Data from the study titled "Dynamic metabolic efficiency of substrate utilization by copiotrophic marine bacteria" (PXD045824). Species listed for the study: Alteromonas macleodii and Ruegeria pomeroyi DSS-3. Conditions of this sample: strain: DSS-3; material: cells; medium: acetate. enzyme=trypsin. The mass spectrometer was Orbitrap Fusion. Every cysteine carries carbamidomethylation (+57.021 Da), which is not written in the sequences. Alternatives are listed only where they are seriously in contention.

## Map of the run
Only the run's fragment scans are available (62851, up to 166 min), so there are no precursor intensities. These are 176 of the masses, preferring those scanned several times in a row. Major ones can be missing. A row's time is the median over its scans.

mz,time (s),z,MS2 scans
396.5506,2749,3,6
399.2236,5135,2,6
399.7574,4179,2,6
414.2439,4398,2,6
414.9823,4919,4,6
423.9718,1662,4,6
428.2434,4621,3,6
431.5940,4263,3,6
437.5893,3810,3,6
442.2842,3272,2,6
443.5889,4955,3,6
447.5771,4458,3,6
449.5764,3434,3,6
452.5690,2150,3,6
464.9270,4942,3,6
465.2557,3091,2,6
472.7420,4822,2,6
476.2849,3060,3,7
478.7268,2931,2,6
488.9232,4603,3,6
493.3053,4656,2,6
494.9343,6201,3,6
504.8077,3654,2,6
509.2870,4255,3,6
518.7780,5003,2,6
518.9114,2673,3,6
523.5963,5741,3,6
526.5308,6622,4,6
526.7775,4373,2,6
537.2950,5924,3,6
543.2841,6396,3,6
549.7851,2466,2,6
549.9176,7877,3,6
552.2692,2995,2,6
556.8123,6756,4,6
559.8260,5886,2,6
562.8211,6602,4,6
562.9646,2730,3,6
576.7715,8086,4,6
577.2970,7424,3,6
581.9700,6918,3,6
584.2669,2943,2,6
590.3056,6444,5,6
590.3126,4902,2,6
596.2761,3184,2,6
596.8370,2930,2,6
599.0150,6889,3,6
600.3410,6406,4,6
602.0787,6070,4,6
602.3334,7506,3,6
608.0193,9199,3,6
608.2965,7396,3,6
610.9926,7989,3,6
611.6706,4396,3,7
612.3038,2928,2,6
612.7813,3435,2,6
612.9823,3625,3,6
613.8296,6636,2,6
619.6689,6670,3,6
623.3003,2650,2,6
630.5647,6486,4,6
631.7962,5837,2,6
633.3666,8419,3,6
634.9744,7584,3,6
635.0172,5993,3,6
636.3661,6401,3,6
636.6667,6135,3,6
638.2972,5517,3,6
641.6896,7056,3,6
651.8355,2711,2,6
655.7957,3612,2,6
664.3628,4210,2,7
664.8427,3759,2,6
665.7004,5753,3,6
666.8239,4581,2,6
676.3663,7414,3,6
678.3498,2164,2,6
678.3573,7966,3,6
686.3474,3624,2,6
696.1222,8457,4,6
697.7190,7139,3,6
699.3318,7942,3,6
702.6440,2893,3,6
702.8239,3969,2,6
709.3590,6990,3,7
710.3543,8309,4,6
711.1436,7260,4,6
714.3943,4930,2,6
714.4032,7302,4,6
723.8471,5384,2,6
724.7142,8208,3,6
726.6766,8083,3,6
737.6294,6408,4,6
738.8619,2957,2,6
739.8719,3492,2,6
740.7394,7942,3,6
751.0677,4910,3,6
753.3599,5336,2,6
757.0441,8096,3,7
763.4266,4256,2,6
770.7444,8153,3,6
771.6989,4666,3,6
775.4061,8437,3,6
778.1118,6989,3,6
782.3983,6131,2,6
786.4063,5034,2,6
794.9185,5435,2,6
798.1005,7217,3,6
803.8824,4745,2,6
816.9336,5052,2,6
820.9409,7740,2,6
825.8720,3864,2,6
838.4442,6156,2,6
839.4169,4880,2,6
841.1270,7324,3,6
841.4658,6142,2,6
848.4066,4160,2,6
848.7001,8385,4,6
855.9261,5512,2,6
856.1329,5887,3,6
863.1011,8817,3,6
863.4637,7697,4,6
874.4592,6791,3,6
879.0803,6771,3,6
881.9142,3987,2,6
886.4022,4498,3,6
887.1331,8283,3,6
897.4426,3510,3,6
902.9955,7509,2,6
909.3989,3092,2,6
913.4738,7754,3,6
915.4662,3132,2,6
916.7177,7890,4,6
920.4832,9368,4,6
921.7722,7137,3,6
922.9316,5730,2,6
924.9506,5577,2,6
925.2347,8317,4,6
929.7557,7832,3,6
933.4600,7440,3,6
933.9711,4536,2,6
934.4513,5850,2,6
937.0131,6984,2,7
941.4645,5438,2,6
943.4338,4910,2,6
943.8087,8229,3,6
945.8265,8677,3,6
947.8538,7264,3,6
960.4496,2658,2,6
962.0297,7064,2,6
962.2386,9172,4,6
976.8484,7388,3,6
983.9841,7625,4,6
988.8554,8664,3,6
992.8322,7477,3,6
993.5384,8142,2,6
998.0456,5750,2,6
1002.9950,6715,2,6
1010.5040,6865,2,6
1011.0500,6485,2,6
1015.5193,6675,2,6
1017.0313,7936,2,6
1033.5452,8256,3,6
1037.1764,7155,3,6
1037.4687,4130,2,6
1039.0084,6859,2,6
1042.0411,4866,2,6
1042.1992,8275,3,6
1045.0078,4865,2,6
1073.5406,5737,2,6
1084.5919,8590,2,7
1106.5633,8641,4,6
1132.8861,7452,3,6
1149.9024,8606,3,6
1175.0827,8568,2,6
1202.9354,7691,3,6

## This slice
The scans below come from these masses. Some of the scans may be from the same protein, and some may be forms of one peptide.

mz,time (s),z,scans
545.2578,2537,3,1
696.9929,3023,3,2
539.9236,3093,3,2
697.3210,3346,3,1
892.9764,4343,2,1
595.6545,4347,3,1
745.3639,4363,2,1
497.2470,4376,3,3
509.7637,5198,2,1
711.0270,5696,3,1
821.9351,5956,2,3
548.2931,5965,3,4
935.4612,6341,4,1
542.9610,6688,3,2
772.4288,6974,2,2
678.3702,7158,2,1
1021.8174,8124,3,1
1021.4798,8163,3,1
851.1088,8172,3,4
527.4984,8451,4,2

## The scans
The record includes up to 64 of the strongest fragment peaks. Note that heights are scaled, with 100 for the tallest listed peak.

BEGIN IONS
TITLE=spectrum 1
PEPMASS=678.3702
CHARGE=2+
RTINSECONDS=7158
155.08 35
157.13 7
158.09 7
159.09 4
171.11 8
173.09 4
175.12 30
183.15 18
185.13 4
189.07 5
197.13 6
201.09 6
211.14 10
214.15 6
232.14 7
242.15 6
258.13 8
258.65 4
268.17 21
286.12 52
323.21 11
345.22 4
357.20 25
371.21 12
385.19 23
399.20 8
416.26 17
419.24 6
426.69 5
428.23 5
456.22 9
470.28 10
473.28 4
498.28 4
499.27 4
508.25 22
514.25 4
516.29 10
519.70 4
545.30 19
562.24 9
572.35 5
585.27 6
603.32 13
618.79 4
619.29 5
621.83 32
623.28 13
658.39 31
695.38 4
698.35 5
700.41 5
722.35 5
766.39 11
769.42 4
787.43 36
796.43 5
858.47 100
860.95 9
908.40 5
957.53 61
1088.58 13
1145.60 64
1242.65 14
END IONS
Ion assignments: y1 +R (175.12), y2 +G (232.14), y3 +L (345.22), y4 +A (416.26), y5 +E (545.30), y6 +I (658.39), y7 +E (787.43), y8 +A (858.47), y9 +V (957.53), y10 +M (1088.58), y11 +G (1145.60), y12 +P (1242.65), y12 2+ (621.83), b2 +LP (211.14), b3 +G (268.17), b4 +M (399.20), b5 +V (498.28), b7 +AE (698.35), y1-NH3 (158.09), y7-H2O (769.42), a2 (183.15), a4 (371.21), a5 (470.28), int(PG) (155.08), int(AL-CO) (157.13), int(VA) (171.11), int(AE-CO) (173.09), int(AL) (185.13), int(GM) (189.07), int(AE) (201.09), int(ALG) (242.15), int(PGM) (286.12), int(PGMV) (385.19), int(PGMVA) (456.22), int(PGMVAE) (585.27)
Best hit: LPGMVAEIEALGR (99%)
Protein: Transporter, AcrB/AcrD/AcrF family (SPO2332, Q5LR00)

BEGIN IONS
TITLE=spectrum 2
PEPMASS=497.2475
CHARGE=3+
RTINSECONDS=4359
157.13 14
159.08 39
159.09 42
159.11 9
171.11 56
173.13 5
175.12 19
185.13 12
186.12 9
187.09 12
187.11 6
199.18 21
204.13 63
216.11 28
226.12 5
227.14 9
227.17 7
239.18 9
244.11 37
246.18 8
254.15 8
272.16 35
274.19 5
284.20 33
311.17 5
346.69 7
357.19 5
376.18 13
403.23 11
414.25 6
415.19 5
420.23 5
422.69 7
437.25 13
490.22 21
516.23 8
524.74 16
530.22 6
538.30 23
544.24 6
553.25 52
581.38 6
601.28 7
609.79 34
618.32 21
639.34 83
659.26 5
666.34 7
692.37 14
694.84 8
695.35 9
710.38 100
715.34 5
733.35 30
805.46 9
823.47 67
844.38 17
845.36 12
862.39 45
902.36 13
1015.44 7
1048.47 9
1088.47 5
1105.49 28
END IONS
Ion assignments: y2 +GK (204.13), y4 +GD (376.18), y5 +N (490.22), y6 +K (618.32), y7 +D (733.35), y8 +E (862.39), y9 +W (1048.47), y9 2+ (524.74), y10 +G (1105.49), y10 2+ (553.25), y11 2+ +L (609.79), y12 2+ +L (666.34), y13 2+ +G (694.84), b2 +TG (159.08), b3 +L (272.16), y2-H2O (186.12), y2-NH3 (187.11), y7-H2O (715.34), y8-H2O (844.38), y8-NH3 (845.36), y8-H2O 2+ (422.69), y9-NH3 2+ (516.23), y10-NH3 (1088.47), y10-H2O 2+ (544.24), b3-H2O (254.15), int(GL) (171.11), int(LL-CO) (199.18), int(GW-CO) (216.11), int(LL) (227.17), int(GW) (244.11), int(GLL) (284.20), int(LGW) (357.19), int(DKNG) (415.19), imm W (159.09), y13 2+ isotope (695.35)
Best hit: TGLLGWEDKNGDGK (99%)
Protein: Sodium/solute symporter family protein (SPO1810, Q5LSF8)

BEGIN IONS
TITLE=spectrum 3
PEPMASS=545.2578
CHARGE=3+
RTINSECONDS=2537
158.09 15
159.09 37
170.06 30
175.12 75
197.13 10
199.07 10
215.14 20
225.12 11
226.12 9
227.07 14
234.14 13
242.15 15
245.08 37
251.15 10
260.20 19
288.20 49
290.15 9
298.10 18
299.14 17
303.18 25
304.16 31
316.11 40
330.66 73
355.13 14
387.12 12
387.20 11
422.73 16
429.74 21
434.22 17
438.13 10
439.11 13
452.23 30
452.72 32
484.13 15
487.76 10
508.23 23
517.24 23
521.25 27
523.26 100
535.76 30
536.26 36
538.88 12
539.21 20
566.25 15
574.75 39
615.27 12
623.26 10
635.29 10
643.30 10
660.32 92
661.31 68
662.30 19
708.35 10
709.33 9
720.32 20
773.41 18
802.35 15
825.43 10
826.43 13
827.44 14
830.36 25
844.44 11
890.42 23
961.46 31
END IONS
Ion assignments: y7 (709.33), y11 2+ (615.27), b2 +IQ (242.15), b2-NH3 (225.12), b3-H2O (387.20)
Best hit: IQYYNDKSDAM[Oxidation]AAK (60%)
Protein: Sodium/solute symporter family protein (SPO1810, Q5LSF8), if the peptide is right
Probably mixed in: EDALHAYNR/2 at m/z 544.76, with y1 (175.12), b2 (245.08), b3 (316.11), y3 (452.23), y4 (523.26), y5 (660.32), y6 (773.41), y7 (844.44)

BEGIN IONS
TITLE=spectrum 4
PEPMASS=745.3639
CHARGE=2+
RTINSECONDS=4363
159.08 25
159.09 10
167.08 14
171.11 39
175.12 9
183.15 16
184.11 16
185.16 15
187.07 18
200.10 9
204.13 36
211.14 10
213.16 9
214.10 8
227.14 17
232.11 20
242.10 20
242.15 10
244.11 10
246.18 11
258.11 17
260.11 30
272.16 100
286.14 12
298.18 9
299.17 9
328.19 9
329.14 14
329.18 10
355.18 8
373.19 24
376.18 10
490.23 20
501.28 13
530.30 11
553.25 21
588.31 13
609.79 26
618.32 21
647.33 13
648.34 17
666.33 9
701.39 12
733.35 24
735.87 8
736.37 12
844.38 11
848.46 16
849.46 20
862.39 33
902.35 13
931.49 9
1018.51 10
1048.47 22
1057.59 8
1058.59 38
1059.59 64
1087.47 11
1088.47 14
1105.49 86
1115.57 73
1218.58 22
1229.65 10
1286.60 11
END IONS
Same neutral mass as scan 2, in a different charge state and at about the same time. Recurring here: scan 2's y6, y7, y8, y9, y10, y10 2+, y11 2+ and y12 2+.
Ion assignments: y2 +GK (204.13), y4 +GD (376.18), y5 +N (490.23), y6 +K (618.32), y7 +D (733.35), y8 +E (862.39), y9 +W (1048.47), y10 +G (1105.49), y10 2+ (553.25), y11 +L (1218.58), y11 2+ (609.79), y12 2+ +L (666.33), b2 +TG (159.08), b3 +L (272.16), b12 (1286.60), y8-H2O (844.38), y10-H2O (1087.47), y10-NH3 (1088.47), parent-H2O 2+ (736.37), int(GL) (171.11), int(GW) (244.11), imm W (159.09)
Best hit: TGLLGWEDKNGDGK (99%)
Protein: Sodium/solute symporter family protein (SPO1810, Q5LSF8)

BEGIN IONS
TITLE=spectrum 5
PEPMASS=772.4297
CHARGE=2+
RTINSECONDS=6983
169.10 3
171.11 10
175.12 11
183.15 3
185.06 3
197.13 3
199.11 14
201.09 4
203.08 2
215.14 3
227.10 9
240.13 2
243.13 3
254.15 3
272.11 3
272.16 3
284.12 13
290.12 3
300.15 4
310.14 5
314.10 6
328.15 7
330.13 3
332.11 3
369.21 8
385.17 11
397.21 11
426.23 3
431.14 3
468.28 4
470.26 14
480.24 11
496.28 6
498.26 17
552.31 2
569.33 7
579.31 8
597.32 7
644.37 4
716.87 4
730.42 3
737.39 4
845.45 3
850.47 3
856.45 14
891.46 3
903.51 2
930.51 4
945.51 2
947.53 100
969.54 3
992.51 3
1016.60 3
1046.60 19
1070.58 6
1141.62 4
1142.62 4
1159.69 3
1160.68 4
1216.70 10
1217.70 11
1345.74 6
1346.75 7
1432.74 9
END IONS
Ion assignments: y1 +R (175.12), y6 (737.39), y7 +L (850.47), y8 +P (947.53), y9 +V (1046.60), y10 +L (1159.69), y11 +G (1216.70), y12 +E (1345.74), b2 +TP (199.11), b3 +E (328.15), b4 +G (385.17), b5 +L (498.26), b6 +V (597.32), y8-NH3 (930.51), b3-H2O (310.14), b5-H2O (480.24), b6-H2O (579.31), a2 (171.11), a3 (300.15), a5 (470.26), a6 (569.33), int(VP) (197.13), int(IT) (215.14), int(PE) (227.10), int(PEG) (284.12), int(PEGL) (397.21), int(PEGLV) (496.28), y10 isotope (1160.68), y11 isotope (1217.70), y12 isotope (1346.75)
Best hit: TPEGLVPLSNFITR (99%)
Protein: Transporter, AcrB/AcrD/AcrF family (SPO2332, Q5LR00)
Probably mixed in: MASLATLPDQLLDR/2 at m/z 772.41, with b2 (203.08), b3 (290.12), y5 (644.37), y7 (856.45), y8 (969.54), y9 (1070.58), y10 (1141.62)

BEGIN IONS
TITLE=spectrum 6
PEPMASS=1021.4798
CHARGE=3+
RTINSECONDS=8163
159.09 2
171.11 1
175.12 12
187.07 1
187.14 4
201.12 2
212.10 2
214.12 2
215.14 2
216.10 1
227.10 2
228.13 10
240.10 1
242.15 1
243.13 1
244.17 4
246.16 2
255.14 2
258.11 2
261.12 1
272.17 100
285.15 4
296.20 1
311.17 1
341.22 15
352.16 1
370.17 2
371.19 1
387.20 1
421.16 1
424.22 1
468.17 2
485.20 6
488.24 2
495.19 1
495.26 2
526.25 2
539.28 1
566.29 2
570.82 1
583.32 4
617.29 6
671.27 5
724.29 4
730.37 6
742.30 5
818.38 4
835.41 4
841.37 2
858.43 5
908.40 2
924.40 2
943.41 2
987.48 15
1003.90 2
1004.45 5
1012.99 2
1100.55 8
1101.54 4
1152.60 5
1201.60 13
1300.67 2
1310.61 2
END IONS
Ion assignments: y1 +R (175.12), y2 +P (272.17), y3 +D (387.20), y4 +T (488.24), y5 +E (617.29), y6 +I (730.37), y7 +Q (858.43), y8 +E (987.48), y9 +I (1100.55), y10 +T (1201.60), y11 +V (1300.67), b2 +LN (228.13), b3 +I (341.22), b7 (835.41), y2-NH3 (255.14), y3-NH3 (370.17), b5-H2O (539.28), b7-NH3 (818.38), b8-NH3 (1004.45), int(AV) (171.11), int(GE) (187.07), int(IT-CO) (187.14), int(VT) (201.12), int(PN) (212.10), int(IT) (215.14), int(EQ-H2O) (240.10), int(QI) (242.15), int(IE) (243.13), int(EQ) (258.11), int(IEQ) (371.19), int(PNGTD) (485.20), int(TDMF) (495.19), imm W (159.09)
Best hit: LNITDMFWPNGTDGEAVTIEQIETDPR (99%)
Protein: Sodium/solute symporter family protein (SPO1810, Q5LSF8)

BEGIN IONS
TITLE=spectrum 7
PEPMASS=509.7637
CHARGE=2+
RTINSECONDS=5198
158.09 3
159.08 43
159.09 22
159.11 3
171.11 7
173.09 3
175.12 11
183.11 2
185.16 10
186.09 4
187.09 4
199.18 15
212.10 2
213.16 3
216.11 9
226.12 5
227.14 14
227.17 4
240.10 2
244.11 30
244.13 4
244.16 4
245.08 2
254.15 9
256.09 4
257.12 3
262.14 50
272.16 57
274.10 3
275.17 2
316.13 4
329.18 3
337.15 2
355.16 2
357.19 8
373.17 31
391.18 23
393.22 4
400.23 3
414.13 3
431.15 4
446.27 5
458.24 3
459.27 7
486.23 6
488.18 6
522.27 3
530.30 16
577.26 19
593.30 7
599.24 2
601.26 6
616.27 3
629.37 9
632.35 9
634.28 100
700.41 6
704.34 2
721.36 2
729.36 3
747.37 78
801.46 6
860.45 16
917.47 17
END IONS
Against scan 4, the neutral mass is about 471.20 Da lighter. Recurring here: that scan's b2 and b3. Moved by the same mass: that scan's y7 to 262.14 (y2 here), y8 to 391.18 (y3 here), y9 to 577.26 (y4 here), y10 to 634.28 (y5 here), y11 to 747.37 (y6 here).
Ion assignments: y2 +DK (262.14), y3 +E (391.18), y4 +W (577.26), y5 +G (634.28), y6 +L (747.37), y7 +L (860.45), y8 +G (917.47), b2 +TG (159.08), b3 +L (272.16), y2-H2O (244.13), y3-H2O (373.17), y5-H2O (616.27), y6-H2O (729.36), b3-H2O (254.15), a3 (244.16), int(GL) (171.11), int(LL-CO) (199.18), int(GW-CO) (216.11), int(LL) (227.17), int(GW) (244.11), int(ED) (245.08), int(WE) (316.13), int(LGW) (357.19), int(WED) (431.15), int(LGWE) (486.23), int(GWED) (488.18), imm W (159.09)
Best hit: TGLLGWEDK (99%)
Protein: Sodium/solute symporter family protein (SPO1810, Q5LSF8)

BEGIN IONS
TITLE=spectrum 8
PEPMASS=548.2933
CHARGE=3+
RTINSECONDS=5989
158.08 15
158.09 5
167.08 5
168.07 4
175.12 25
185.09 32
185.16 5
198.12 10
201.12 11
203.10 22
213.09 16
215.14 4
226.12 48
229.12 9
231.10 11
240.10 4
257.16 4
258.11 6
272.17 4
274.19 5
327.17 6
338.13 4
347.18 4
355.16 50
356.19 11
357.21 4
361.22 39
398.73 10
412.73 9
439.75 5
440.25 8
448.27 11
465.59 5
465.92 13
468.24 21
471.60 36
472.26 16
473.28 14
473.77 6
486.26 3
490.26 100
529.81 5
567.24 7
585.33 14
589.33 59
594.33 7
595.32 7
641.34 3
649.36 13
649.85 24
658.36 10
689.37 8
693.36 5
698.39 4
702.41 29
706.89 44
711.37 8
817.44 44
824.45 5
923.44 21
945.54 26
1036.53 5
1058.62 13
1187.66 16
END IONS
Ion assignments: y1 +R (175.12), y2 +V (274.19), y3 +S (361.22), y4 +E (490.26), y5 +V (589.33), y6 +L (702.41), y7 +D (817.44), y8 +K (945.54), y8 2+ (473.28), y9 +I (1058.62), y9 2+ (529.81), y10 +E (1187.66), y10 2+ (594.33), y11 2+ +Q (658.36), y12 2+ +P (706.89), y12 3+ (471.60), b2 +ET (231.10), y1-NH3 (158.09), y2-NH3 (257.16), y10-H2O 2+ (585.33), y11-H2O 2+ (649.36), y11-NH3 2+ (649.85), b2-H2O (213.09), b5-H2O (567.24), b8-H2O (923.44), b9-H2O (1036.53), a2 (203.10), int(PQ-CO) (198.12), int(DL-CO) (201.12), int(PQ) (226.12), int(DL) (229.12), int(QE-H2O) (240.10), int(QE) (258.11), int(TPQ) (327.17), int(PQE) (355.16), int(IKD) (357.21), int(PQEI) (468.24), int(EIKD) (486.26), int(PQEIKD) (711.37)
Best hit: ETPQEIKDLVESVR (99%)
Protein: Sodium/solute symporter family protein (SPO1810, Q5LSF8)

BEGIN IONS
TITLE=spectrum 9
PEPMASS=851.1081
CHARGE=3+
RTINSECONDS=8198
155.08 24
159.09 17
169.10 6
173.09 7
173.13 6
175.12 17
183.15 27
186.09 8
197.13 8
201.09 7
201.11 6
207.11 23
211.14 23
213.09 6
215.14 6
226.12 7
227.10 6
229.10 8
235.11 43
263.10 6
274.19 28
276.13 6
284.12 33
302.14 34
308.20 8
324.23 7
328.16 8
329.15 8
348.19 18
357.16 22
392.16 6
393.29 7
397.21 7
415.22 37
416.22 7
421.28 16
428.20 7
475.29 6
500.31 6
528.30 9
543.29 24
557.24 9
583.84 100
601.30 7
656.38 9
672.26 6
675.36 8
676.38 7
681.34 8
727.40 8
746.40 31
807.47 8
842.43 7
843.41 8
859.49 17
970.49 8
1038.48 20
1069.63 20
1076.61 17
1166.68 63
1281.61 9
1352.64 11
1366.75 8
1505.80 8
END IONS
Ion assignments: y4 (475.29), y7 +AAE (746.40), y8 +I (859.49), y10 +PL (1069.63), y11 +P (1166.68), y11 2+ (583.84), y13 +AE (1366.75), b2 +AT (173.09), b3 +E (302.14), b4 +I (415.22), b5 +I (528.30), b2-H2O (155.08), b3-H2O (284.12), b4-H2O (397.21), a5 (500.31), int(PL-CO) (183.15), int(AE) (201.09), int(PM-CO) (201.11), int(PL) (211.14), int(DP) (213.09), int(EP) (227.10), int(PM) (229.10), int(PPL) (308.20), int(PLI) (324.23), int(QAE) (329.15), int(PMQ) (357.16), int(PPLI) (421.28), int(PMQA) (428.20), int(PMQAE) (557.24), imm W (159.09)
Best hit: ATEIIWDPMQAEPPLIAAEQSLK (99%)
Protein: Transporter, AcrB/AcrD/AcrF family (SPO2332, Q5LR00)

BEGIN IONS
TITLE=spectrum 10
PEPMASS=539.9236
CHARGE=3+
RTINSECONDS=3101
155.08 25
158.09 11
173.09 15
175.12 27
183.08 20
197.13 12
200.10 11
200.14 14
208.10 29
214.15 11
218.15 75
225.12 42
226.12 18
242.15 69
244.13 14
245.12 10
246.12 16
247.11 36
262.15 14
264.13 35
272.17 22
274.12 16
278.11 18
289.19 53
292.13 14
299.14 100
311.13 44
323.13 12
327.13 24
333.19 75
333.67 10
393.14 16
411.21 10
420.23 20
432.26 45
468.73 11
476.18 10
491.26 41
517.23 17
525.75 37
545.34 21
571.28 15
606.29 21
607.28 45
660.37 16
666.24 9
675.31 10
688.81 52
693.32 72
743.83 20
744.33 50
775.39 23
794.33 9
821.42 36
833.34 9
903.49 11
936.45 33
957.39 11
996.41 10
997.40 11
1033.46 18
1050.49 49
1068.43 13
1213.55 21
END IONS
Ion assignments: y2 +AK (218.15), y3 +A (289.19), y4 +M (420.23), y5 +A (491.26), y6 +D (606.29), y7 +S (693.32), y8 +K (821.42), y8 2+ (411.21), y9 +D (936.45), y9 2+ (468.73), y10 +N (1050.49), y10 2+ (525.75), y11 +Y (1213.55), y11 2+ (607.28), y12 2+ +Y (688.81), b2 +IQ (242.15), y2-H2O (200.14), y7-H2O (675.31), y10-NH3 (1033.46), y10-NH3 2+ (517.23), y13-H2O 2+ (743.83), y13-NH3 2+ (744.33), b2-NH3 (225.12), a2 (214.15), int(DK) (244.13), int(QY-CO) (264.13), int(AMA) (274.12), int(YN) (278.11), int(QY) (292.13), int(YY-CO) (299.14), int(YY) (327.13), int(YND) (393.14)
Best hit: IQYYNDKSDAMAAK (99%)
Protein: Sodium/solute symporter family protein (SPO1810, Q5LSF8)
Probably mixed in: EAQLGDREVHDKDDLVASR/4 at m/z 539.02, with y1 (175.12), y2 (262.15), y3 (333.19), y4 (432.26), y5 (545.34), y6 (660.37), y7 (775.39), y8 (903.49)

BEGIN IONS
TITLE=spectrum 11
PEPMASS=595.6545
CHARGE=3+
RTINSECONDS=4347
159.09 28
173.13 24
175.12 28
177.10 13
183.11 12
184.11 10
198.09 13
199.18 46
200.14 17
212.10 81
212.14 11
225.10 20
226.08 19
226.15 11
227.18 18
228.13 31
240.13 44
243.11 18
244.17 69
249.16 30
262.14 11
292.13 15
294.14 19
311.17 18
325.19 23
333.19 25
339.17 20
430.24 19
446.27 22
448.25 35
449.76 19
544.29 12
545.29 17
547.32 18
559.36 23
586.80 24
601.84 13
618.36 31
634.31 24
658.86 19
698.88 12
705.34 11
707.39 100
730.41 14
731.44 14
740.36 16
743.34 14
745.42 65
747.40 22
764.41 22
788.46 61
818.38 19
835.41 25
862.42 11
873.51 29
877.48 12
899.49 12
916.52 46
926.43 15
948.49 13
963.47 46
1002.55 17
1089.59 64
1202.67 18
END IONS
Ion assignments: y1 +R (175.12), y3 +SA (333.19), y4 +L (446.27), y5 +L (559.36), y7 +GE (745.42), y8 +K (873.51), y9 +E (1002.55), y10 +S (1089.59), y10 2+ (545.29), y11 +I (1202.67), y11 2+ (601.84), y12 2+ +N (658.86), y13 2+ +P (707.39), y14 2+ +N (764.41), y13-NH3 2+ (698.88), b3-H2O (240.13), int(INP) (325.19)
Best hit: GSINPNISEKGELLSAR (99%)
Protein: Sodium/solute symporter family protein (SPO1810, Q5LSF8)

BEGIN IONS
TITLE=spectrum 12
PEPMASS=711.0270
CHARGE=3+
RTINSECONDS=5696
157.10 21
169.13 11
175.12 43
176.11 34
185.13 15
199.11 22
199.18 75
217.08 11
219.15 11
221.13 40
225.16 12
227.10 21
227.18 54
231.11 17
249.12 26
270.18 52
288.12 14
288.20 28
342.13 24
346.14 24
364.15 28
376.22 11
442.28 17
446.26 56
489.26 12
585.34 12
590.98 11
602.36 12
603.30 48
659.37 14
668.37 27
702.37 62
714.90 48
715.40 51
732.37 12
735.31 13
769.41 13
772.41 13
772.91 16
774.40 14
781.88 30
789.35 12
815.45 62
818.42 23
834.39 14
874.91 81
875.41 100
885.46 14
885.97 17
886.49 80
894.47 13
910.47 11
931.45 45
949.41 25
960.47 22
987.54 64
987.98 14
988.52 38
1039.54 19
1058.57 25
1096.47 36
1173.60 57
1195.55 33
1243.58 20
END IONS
Ion assignments: y1 +R (175.12), y2 +I (288.20), y5 +EIE (659.37), y6 +D (774.40), y8 +AD (960.47), y11 +PAD (1243.58), y13 2+ +YR (781.88), y15 2+ +GE (874.91), y16 2+ +L (931.45), b2 +GV (157.10), b3 +L (270.18), y15 2+ isotope (875.41)
Best hit: GVLLGEYRPADADDEIEIR (99%)
Protein: Transporter, AcrB/AcrD/AcrF family (SPO2332, Q5LR00)
Probably mixed in: LIVFDVDEDTGAK/2 at m/z 711.36, with b2 (227.18), y4 (376.22), y7 (735.31), y8 (834.39), y9 (949.41), y10 (1096.47), y11 (1195.55)

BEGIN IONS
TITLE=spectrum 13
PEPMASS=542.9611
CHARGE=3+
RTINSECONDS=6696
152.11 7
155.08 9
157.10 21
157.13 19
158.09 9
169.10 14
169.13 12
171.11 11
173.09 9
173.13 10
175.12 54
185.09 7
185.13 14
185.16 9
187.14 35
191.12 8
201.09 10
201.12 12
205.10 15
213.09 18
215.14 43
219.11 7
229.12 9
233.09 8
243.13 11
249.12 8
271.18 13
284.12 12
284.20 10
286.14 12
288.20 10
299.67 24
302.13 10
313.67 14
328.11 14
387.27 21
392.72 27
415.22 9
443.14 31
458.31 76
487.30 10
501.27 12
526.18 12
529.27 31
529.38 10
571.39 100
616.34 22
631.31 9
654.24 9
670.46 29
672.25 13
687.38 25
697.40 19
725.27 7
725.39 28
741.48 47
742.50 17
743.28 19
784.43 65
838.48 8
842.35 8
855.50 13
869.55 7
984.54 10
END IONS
Ion assignments: y1 +R (175.12), y2 +L (288.20), y3 +V (387.27), y4 +A (458.31), y5 +L (571.39), y6 +V (670.46), y8 +QA (869.55), b2 +LT (215.14), y1-NH3 (158.09), y2-NH3 (271.18), a2 (187.14), a3 (284.20), int(PDD) (328.11), int(PDDD) (443.14), int(PDDDTQ) (672.25)
Best hit: LTPDDDTQAVLAVLR (99%)
Protein: Transporter, AcrB/AcrD/AcrF family (SPO2332, Q5LR00)
Probably mixed in: TMGIDLLTPAEQIAR/3 at m/z 543.63, with b2 (233.09), y4 (487.30), y5 (616.34), b6 (631.31), y6 (687.38), y7 (784.43)

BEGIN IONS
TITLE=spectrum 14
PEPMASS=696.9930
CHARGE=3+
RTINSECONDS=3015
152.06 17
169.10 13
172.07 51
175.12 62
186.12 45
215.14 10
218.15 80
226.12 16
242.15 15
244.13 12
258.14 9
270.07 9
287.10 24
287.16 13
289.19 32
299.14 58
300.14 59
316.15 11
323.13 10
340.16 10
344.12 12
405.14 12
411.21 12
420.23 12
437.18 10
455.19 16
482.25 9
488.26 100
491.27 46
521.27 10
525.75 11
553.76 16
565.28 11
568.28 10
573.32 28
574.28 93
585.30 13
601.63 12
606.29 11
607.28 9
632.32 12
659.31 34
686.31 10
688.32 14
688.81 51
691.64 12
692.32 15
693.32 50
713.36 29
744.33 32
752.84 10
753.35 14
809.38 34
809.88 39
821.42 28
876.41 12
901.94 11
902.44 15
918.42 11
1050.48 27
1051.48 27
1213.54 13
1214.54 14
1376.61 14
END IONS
Compared with scan 10, this peptide measures about 471.21 Da heavier. Shared peaks include that scan's y6, y7, y8, y10, y10 2+, y11, y11 2+ and y12 2+. Shifted by that mass: scan 10's b2 to 713.36 (b7 here).
Ion assignments: y2 +AK (218.15), y3 +A (289.19), y4 +M (420.23), y5 +A (491.27), y6 +D (606.29), y7 +S (693.32), y8 +K (821.42), y10 +ND (1050.48), y10 2+ (525.75), y11 +Y (1213.54), y11 2+ (607.28), y12 +Y (1376.61), y12 2+ (688.81), y13 2+ +Q (752.84), y14 2+ +I (809.38), y16 2+ +GK (901.94), y16 3+ (601.63), b2 +NG (172.07), b3 +D (287.10), b4 +G (344.12), b6 +KI (585.30), b7 +Q (713.36), b8 +Y (876.41), y9-H2O (918.42), y13-NH3 2+ (744.33), b3-NH3 (270.07), b5-NH3 (455.19), b6-NH3 (568.28), int(GK) (186.12), int(IQ) (242.15), int(DK) (244.13), int(SDAM) (405.14), y13 2+ isotope (753.35), y14 2+ isotope (809.88), y16 2+ isotope (902.44), y10 isotope (1051.48), y11 isotope (1214.54)
Best hit: NGDGKIQYYNDKSDAMAAK (99%)
Protein: Sodium/solute symporter family protein (SPO1810, Q5LSF8)

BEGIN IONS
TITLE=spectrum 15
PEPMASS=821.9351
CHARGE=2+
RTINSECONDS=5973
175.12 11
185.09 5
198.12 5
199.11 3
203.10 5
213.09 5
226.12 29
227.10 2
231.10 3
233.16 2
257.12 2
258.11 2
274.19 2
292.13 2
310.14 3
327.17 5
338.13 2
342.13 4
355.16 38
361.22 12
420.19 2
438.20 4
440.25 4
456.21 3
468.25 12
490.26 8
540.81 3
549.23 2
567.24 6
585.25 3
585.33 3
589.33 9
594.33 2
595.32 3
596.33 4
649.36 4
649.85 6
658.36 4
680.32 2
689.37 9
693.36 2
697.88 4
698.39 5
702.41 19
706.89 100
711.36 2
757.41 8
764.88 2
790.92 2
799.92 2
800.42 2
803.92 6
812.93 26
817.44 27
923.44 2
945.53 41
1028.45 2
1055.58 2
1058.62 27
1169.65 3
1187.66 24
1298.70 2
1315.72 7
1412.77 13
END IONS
Same neutral mass as scan 8, at another charge and at about the same time. The peaks in common include that scan's y6, y7, y8, y9, y10, y10 2+, y11 2+ and y12 2+.
Ion assignments: y1 +R (175.12), y2 +V (274.19), y3 +S (361.22), y4 +E (490.26), y5 +V (589.33), y6 +L (702.41), y7 +D (817.44), y8 +K (945.53), y9 +I (1058.62), y10 +E (1187.66), y10 2+ (594.33), y11 +Q (1315.72), y11 2+ (658.36), y12 +P (1412.77), y12 2+ (706.89), y13 2+ +T (757.41), b2 +ET (231.10), b4 +PQ (456.21), b5 +E (585.25), y7-NH3 (800.42), y10-H2O (1169.65), y10-H2O 2+ (585.33), y11-NH3 (1298.70), y11-H2O 2+ (649.36), y11-NH3 2+ (649.85), y12-H2O 2+ (697.88), b2-H2O (213.09), b3-H2O (310.14), b4-H2O (438.20), b5-H2O (567.24), b8-H2O (923.44), a2 (203.10), parent-H2O 2+ (812.93), int(PQ-CO) (198.12), int(TP) (199.11), int(PQ) (226.12), int(QE) (258.11), int(TPQ) (327.17), int(PQE) (355.16), int(PQEI) (468.25), int(PQEIKD) (711.36), y12-H2O 2+ isotope (698.39)
Best hit: ETPQEIKDLVESVR (99%)
Protein: Sodium/solute symporter family protein (SPO1810, Q5LSF8)

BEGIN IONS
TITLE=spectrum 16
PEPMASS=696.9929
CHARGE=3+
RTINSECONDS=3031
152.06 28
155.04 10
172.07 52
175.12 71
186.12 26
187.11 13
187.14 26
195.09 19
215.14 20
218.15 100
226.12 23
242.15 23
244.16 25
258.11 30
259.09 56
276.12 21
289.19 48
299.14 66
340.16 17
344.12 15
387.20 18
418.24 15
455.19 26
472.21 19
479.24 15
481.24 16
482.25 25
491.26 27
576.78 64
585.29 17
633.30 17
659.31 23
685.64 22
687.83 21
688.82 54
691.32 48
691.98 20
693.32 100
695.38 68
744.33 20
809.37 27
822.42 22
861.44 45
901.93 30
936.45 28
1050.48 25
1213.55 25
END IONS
The same precursor as scan 14 and at about the same time. The peaks in common include scan 14's y3, y5, y7, y10, y11, y12 2+, y14 2+ and y16 2+.
Ion assignments: y2 +AK (218.15), y3 +A (289.19), y5 +AM (491.26), y7 +SD (693.32), y9 +DK (936.45), y10 +N (1050.48), y11 +Y (1213.55), y12 2+ +Y (688.82), y14 2+ +IQ (809.37), y16 2+ +GK (901.93), b2 +NG (172.07), b4 +DG (344.12), b5 +K (472.21), b6 +I (585.29), y13-NH3 2+ (744.33), b2-NH3 (155.04), b5-NH3 (455.19), parent-NH3 3+ (691.32), int(GK) (186.12), int(IQ) (242.15)
Best hit: NGDGKIQYYNDKSDAMAAK (99%)
Protein: Sodium/solute symporter family protein (SPO1810, Q5LSF8)

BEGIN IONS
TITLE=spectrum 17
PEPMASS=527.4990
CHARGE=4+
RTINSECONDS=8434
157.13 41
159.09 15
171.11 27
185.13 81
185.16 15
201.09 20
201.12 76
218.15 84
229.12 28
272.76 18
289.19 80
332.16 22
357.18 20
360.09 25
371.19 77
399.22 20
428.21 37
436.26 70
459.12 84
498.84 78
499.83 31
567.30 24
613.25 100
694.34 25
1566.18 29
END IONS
Ion assignments: y2 +AK (218.15), y3 +A (289.19), b7 2+ (357.18), y2-NH3 (201.12), b6-H2O (567.30)
Best hit: NGDGKIQYYNDKSDAM[Oxidation]AAK isolated at M+2 (45%)
Protein: Sodium/solute symporter family protein (SPO1810, Q5LSF8), if the peptide is right

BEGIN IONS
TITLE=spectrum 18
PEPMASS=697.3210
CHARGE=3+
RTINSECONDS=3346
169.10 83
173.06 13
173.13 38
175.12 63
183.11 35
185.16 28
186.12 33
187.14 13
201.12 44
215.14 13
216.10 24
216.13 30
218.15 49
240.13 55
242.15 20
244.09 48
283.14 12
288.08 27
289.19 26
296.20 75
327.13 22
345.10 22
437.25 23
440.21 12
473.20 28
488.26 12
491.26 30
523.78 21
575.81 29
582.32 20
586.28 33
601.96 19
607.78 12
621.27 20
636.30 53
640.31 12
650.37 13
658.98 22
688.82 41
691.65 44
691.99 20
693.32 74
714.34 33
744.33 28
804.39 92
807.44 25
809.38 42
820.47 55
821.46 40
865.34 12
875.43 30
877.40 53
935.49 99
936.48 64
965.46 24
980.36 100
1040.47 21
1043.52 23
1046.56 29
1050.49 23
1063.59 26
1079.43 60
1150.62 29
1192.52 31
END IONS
Compared with scan 14, this peptide measures about 0.98 Da heavier. Shared peaks include that scan's y2, y3, y5, y7, y10 and y14 2+. Shifted by that mass: scan 14's b2 to 173.06, b3 to 288.08, b4 to 345.10, b6 to 586.28, b7 to 714.34.
Ion assignments: y2 +AK (218.15), y3 +A (289.19), y5 +AM (491.26), y7 +SD (693.32), y10 +NDK (1050.49), y14 2+ (809.38), y18 3+ (658.98), b2 +N[Deamidated]G (173.06), b3 +D (288.08), b4 +G (345.10), b5 +K (473.20), b6 +I (586.28), b7 +Q (714.34), b8 +Y (877.40), b9 +Y (1040.47), y2-NH3 (201.12), y8-NH3 (804.39), y13-NH3 2+ (744.33), parent-NH3 3+ (691.65)
Best hit: N[Deamidated]GDGKIQYYNDKSDAMAAK (98%)
Protein: Sodium/solute symporter family protein (SPO1810, Q5LSF8)

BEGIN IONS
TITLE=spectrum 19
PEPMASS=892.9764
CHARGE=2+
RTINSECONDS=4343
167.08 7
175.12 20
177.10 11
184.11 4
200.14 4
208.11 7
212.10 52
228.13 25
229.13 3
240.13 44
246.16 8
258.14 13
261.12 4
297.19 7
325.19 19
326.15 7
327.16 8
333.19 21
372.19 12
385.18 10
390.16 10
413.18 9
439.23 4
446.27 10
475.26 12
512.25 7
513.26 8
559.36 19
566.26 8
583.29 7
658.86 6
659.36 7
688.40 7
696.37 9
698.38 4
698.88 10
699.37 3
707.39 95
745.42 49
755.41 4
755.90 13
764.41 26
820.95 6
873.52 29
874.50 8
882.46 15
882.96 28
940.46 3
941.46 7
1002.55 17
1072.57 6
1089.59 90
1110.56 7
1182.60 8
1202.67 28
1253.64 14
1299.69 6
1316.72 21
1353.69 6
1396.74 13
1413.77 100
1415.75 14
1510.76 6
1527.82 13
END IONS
Same neutral mass as scan 11, in a different charge state and at about the same time. The peaks in common include scan 11's y7, y8, y9, y10, y11, y12 2+, y13 2+ and y14 2+.
Ion assignments: y1 +R (175.12), y2 +A (246.16), y3 +S (333.19), y4 +L (446.27), y5 +L (559.36), y6 +E (688.40), y7 +G (745.42), y8 +K (873.52), y9 +E (1002.55), y10 +S (1089.59), y11 +I (1202.67), y12 +N (1316.72), y12 2+ (658.86), y13 +P (1413.77), y13 2+ (707.39), y14 +N (1527.82), y14 2+ (764.41), y15 2+ +I (820.95), b3 +GSI (258.14), b4 +N (372.19), b6 +PN (583.29), b7 +I (696.37), y2-NH3 (229.13), y10-NH3 (1072.57), y12-NH3 (1299.69), y13-NH3 (1396.74), y13-H2O 2+ (698.38), y13-NH3 2+ (698.88), y14-H2O 2+ (755.41), y14-NH3 2+ (755.90), b3-H2O (240.13), b6-NH3 (566.26), int(NP-CO) (184.11), int(IN-CO) (200.14), int(NP) (212.10), int(IN) (228.13), int(INP) (325.19), int(NPN) (326.15), int(INPN) (439.23)
Best hit: GSINPNISEKGELLSAR (99%)
Protein: Sodium/solute symporter family protein (SPO1810, Q5LSF8)

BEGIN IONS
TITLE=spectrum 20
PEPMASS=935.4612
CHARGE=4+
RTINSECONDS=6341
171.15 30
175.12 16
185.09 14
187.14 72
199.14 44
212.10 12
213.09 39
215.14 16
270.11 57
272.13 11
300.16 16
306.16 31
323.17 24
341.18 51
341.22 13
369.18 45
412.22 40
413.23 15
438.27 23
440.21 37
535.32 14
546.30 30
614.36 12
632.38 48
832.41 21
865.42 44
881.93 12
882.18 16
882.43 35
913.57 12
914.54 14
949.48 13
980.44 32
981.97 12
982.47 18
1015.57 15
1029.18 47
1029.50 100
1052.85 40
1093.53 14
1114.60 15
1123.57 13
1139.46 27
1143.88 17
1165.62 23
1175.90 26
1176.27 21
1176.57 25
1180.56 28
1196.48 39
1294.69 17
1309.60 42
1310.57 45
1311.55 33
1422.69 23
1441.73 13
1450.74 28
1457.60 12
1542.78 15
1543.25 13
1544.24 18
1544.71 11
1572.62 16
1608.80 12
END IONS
Ion assignments: y1 +R (175.12), y6 (546.30), y9 +GFD (865.42), y10 +D (980.44), y11 +L (1093.53), y12 +S (1180.56), y13 +E (1309.60), y14 +I (1422.69), y19 2+ (981.97), y30 2+ (1543.25), y30 3+ (1029.18), y31 3+ +A (1052.85), y35 4+ (881.93), b2 +TL (215.14), a2 (187.14), int(PDG) (270.11), int(DGV) (272.13), int(PDGV) (369.18), int(PDGVA) (440.21), y35 4+ isotope (882.18), y35 4+ 2nd isotope (882.43), y19 2+ isotope (982.47)
Best hit: TLPDGVAPTGEVVTRPADGAQFHIESLDGFDSAAAAR (90%)
Protein: Transporter, AcrB/AcrD/AcrF family (SPO2332, Q5LR00)

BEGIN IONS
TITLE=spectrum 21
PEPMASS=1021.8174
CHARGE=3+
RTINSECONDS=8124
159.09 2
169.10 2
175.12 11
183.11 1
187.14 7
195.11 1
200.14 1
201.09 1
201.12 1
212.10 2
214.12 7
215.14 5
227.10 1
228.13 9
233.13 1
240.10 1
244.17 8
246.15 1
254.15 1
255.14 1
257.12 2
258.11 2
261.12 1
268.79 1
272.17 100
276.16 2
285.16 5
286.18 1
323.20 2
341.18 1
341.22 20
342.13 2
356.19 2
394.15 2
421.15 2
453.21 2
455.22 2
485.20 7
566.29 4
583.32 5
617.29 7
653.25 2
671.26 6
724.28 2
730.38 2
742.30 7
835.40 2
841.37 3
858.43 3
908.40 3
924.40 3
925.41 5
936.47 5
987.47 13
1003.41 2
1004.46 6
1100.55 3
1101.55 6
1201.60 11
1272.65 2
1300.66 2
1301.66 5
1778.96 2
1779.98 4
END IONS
Ion assignments: y1 +R (175.12), y2 +P (272.17), y5 +ETD (617.29), y6 +I (730.38), y7 +Q (858.43), y8 +E (987.47), y9 +I (1100.55), y10 +T (1201.60), b2 +LN (228.13), b3 +I (341.22), b7 (835.40), y2-NH3 (255.14), b3-H2O (323.20), a2 (200.14), int(VT-H2O) (183.11), int(IT-CO) (187.14), int(EA) (201.09), int(VT) (201.12), int(PN) (212.10), int(IT) (215.14), int(EQ-H2O) (240.10), int(EQ) (258.11), int(PNGTD) (485.20), imm W (159.09), y9 isotope (1101.55)
Best hit: LNITDMFWPNGTDGEAVTIEQIETDPR isolated at M+1 (90%)
Protein: Sodium/solute symporter family protein (SPO1810, Q5LSF8)

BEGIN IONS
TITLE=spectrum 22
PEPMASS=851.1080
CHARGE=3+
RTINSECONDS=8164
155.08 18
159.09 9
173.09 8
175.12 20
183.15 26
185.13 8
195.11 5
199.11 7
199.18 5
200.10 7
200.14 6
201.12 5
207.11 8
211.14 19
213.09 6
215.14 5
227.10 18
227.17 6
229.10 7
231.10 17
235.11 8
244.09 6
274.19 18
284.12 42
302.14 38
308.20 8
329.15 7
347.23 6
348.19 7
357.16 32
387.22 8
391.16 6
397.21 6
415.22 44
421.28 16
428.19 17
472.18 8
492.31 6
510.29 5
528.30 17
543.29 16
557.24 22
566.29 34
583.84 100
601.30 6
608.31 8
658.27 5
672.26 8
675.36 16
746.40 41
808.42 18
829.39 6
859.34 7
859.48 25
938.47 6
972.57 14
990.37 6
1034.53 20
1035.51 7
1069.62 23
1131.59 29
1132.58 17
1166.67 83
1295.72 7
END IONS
Same precursor as scan 9. The peaks in common include scan 9's b3, b4, b5, y7, y8, y10, y11 and y11 2+.
Ion assignments: y3 +SLK (347.23), y6 +AEQ (675.36), y7 +A (746.40), y8 +I (859.48), y9 +L (972.57), y10 +P (1069.62), y11 +P (1166.67), y11 2+ (583.84), y12 +E (1295.72), b2 +AT (173.09), b3 +E (302.14), b4 +I (415.22), b5 +I (528.30), b7 +WD (829.39), b2-H2O (155.08), b3-H2O (284.12), b4-H2O (397.21), b5-H2O (510.29), a4 (387.22), int(PL-CO) (183.15), int(IA) (185.13), int(PP) (195.11), int(EP-CO) (199.11), int(II-CO) (199.18), int(QA) (200.10), int(SL) (201.12), int(PL) (211.14), int(DP) (213.09), int(EP) (227.10), int(II) (227.17), int(PM) (229.10), int(TE) (231.10), int(PPL) (308.20), int(QAE) (329.15), int(PMQ) (357.16), int(PPLI) (421.28), int(PMQA) (428.19), int(DPMQ) (472.18), int(PPLIA) (492.31), int(PMQAE) (557.24), imm W (159.09)
Best hit: ATEIIWDPMQAEPPLIAAEQSLK (99%)
Protein: Transporter, AcrB/AcrD/AcrF family (SPO2332, Q5LR00)

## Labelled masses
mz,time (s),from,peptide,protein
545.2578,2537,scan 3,IQYYNDKSDAM[Oxidation]AAK (uncertain),"Sodium/solute symporter family protein (Q5LSF8), if the peptide is right"
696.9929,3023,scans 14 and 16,NGDGKIQYYNDKSDAMAAK,Sodium/solute symporter family protein (Q5LSF8)
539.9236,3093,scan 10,IQYYNDKSDAMAAK,Sodium/solute symporter family protein (Q5LSF8)
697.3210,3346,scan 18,N[Deamidated]GDGKIQYYNDKSDAMAAK,Sodium/solute symporter family protein (Q5LSF8)
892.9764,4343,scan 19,GSINPNISEKGELLSAR,Sodium/solute symporter family protein (Q5LSF8)
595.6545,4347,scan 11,GSINPNISEKGELLSAR,Sodium/solute symporter family protein (Q5LSF8)
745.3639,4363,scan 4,TGLLGWEDKNGDGK,Sodium/solute symporter family protein (Q5LSF8)
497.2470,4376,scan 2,TGLLGWEDKNGDGK,Sodium/solute symporter family protein (Q5LSF8)
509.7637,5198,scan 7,TGLLGWEDK,Sodium/solute symporter family protein (Q5LSF8)
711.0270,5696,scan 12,GVLLGEYRPADADDEIEIR,"Transporter, AcrB/AcrD/AcrF family (Q5LR00)"
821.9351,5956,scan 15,ETPQEIKDLVESVR,Sodium/solute symporter family protein (Q5LSF8)
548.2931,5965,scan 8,ETPQEIKDLVESVR,Sodium/solute symporter family protein (Q5LSF8)
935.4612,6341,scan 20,TLPDGVAPTGEVVTRPADGAQFHIESLDGFDSAAAAR,"Transporter, AcrB/AcrD/AcrF family (Q5LR00)"
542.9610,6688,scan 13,LTPDDDTQAVLAVLR,"Transporter, AcrB/AcrD/AcrF family (Q5LR00)"
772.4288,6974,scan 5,TPEGLVPLSNFITR,"Transporter, AcrB/AcrD/AcrF family (Q5LR00)"
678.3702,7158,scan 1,LPGMVAEIEALGR,"Transporter, AcrB/AcrD/AcrF family (Q5LR00)"
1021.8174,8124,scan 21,LNITDMFWPNGTDGEAVTIEQIETDPR isolated at M+1,Sodium/solute symporter family protein (Q5LSF8)
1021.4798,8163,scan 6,LNITDMFWPNGTDGEAVTIEQIETDPR,Sodium/solute symporter family protein (Q5LSF8)
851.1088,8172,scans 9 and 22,ATEIIWDPMQAEPPLIAAEQSLK,"Transporter, AcrB/AcrD/AcrF family (Q5LR00)"
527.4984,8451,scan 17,NGDGKIQYYNDKSDAM[Oxidation]AAK isolated at M+2 (only a guess),"Sodium/solute symporter family protein (Q5LSF8), if the peptide is right"

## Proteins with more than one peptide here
- Scans 1, 5, 9, 12, 13, 20 and 22: 6 peptides of Transporter, AcrB/AcrD/AcrF family (SPO2332, Q5LR00). These scans cover residues 749-761, 841-859, 879-892, 923-974 and 1234-1256 of its 1259 residues.
- Scans 2, 4, 6, 7, 8, 10, 11, 14, 15, 16, 18, 19 and 21: 7 peptides of Sodium/solute symporter family protein (SPO1810, Q5LSF8). These scans cover residues 304-330, 340-367, 434-450 and 570-583 of its 594 residues. Scans 3 and 17 may belong here too.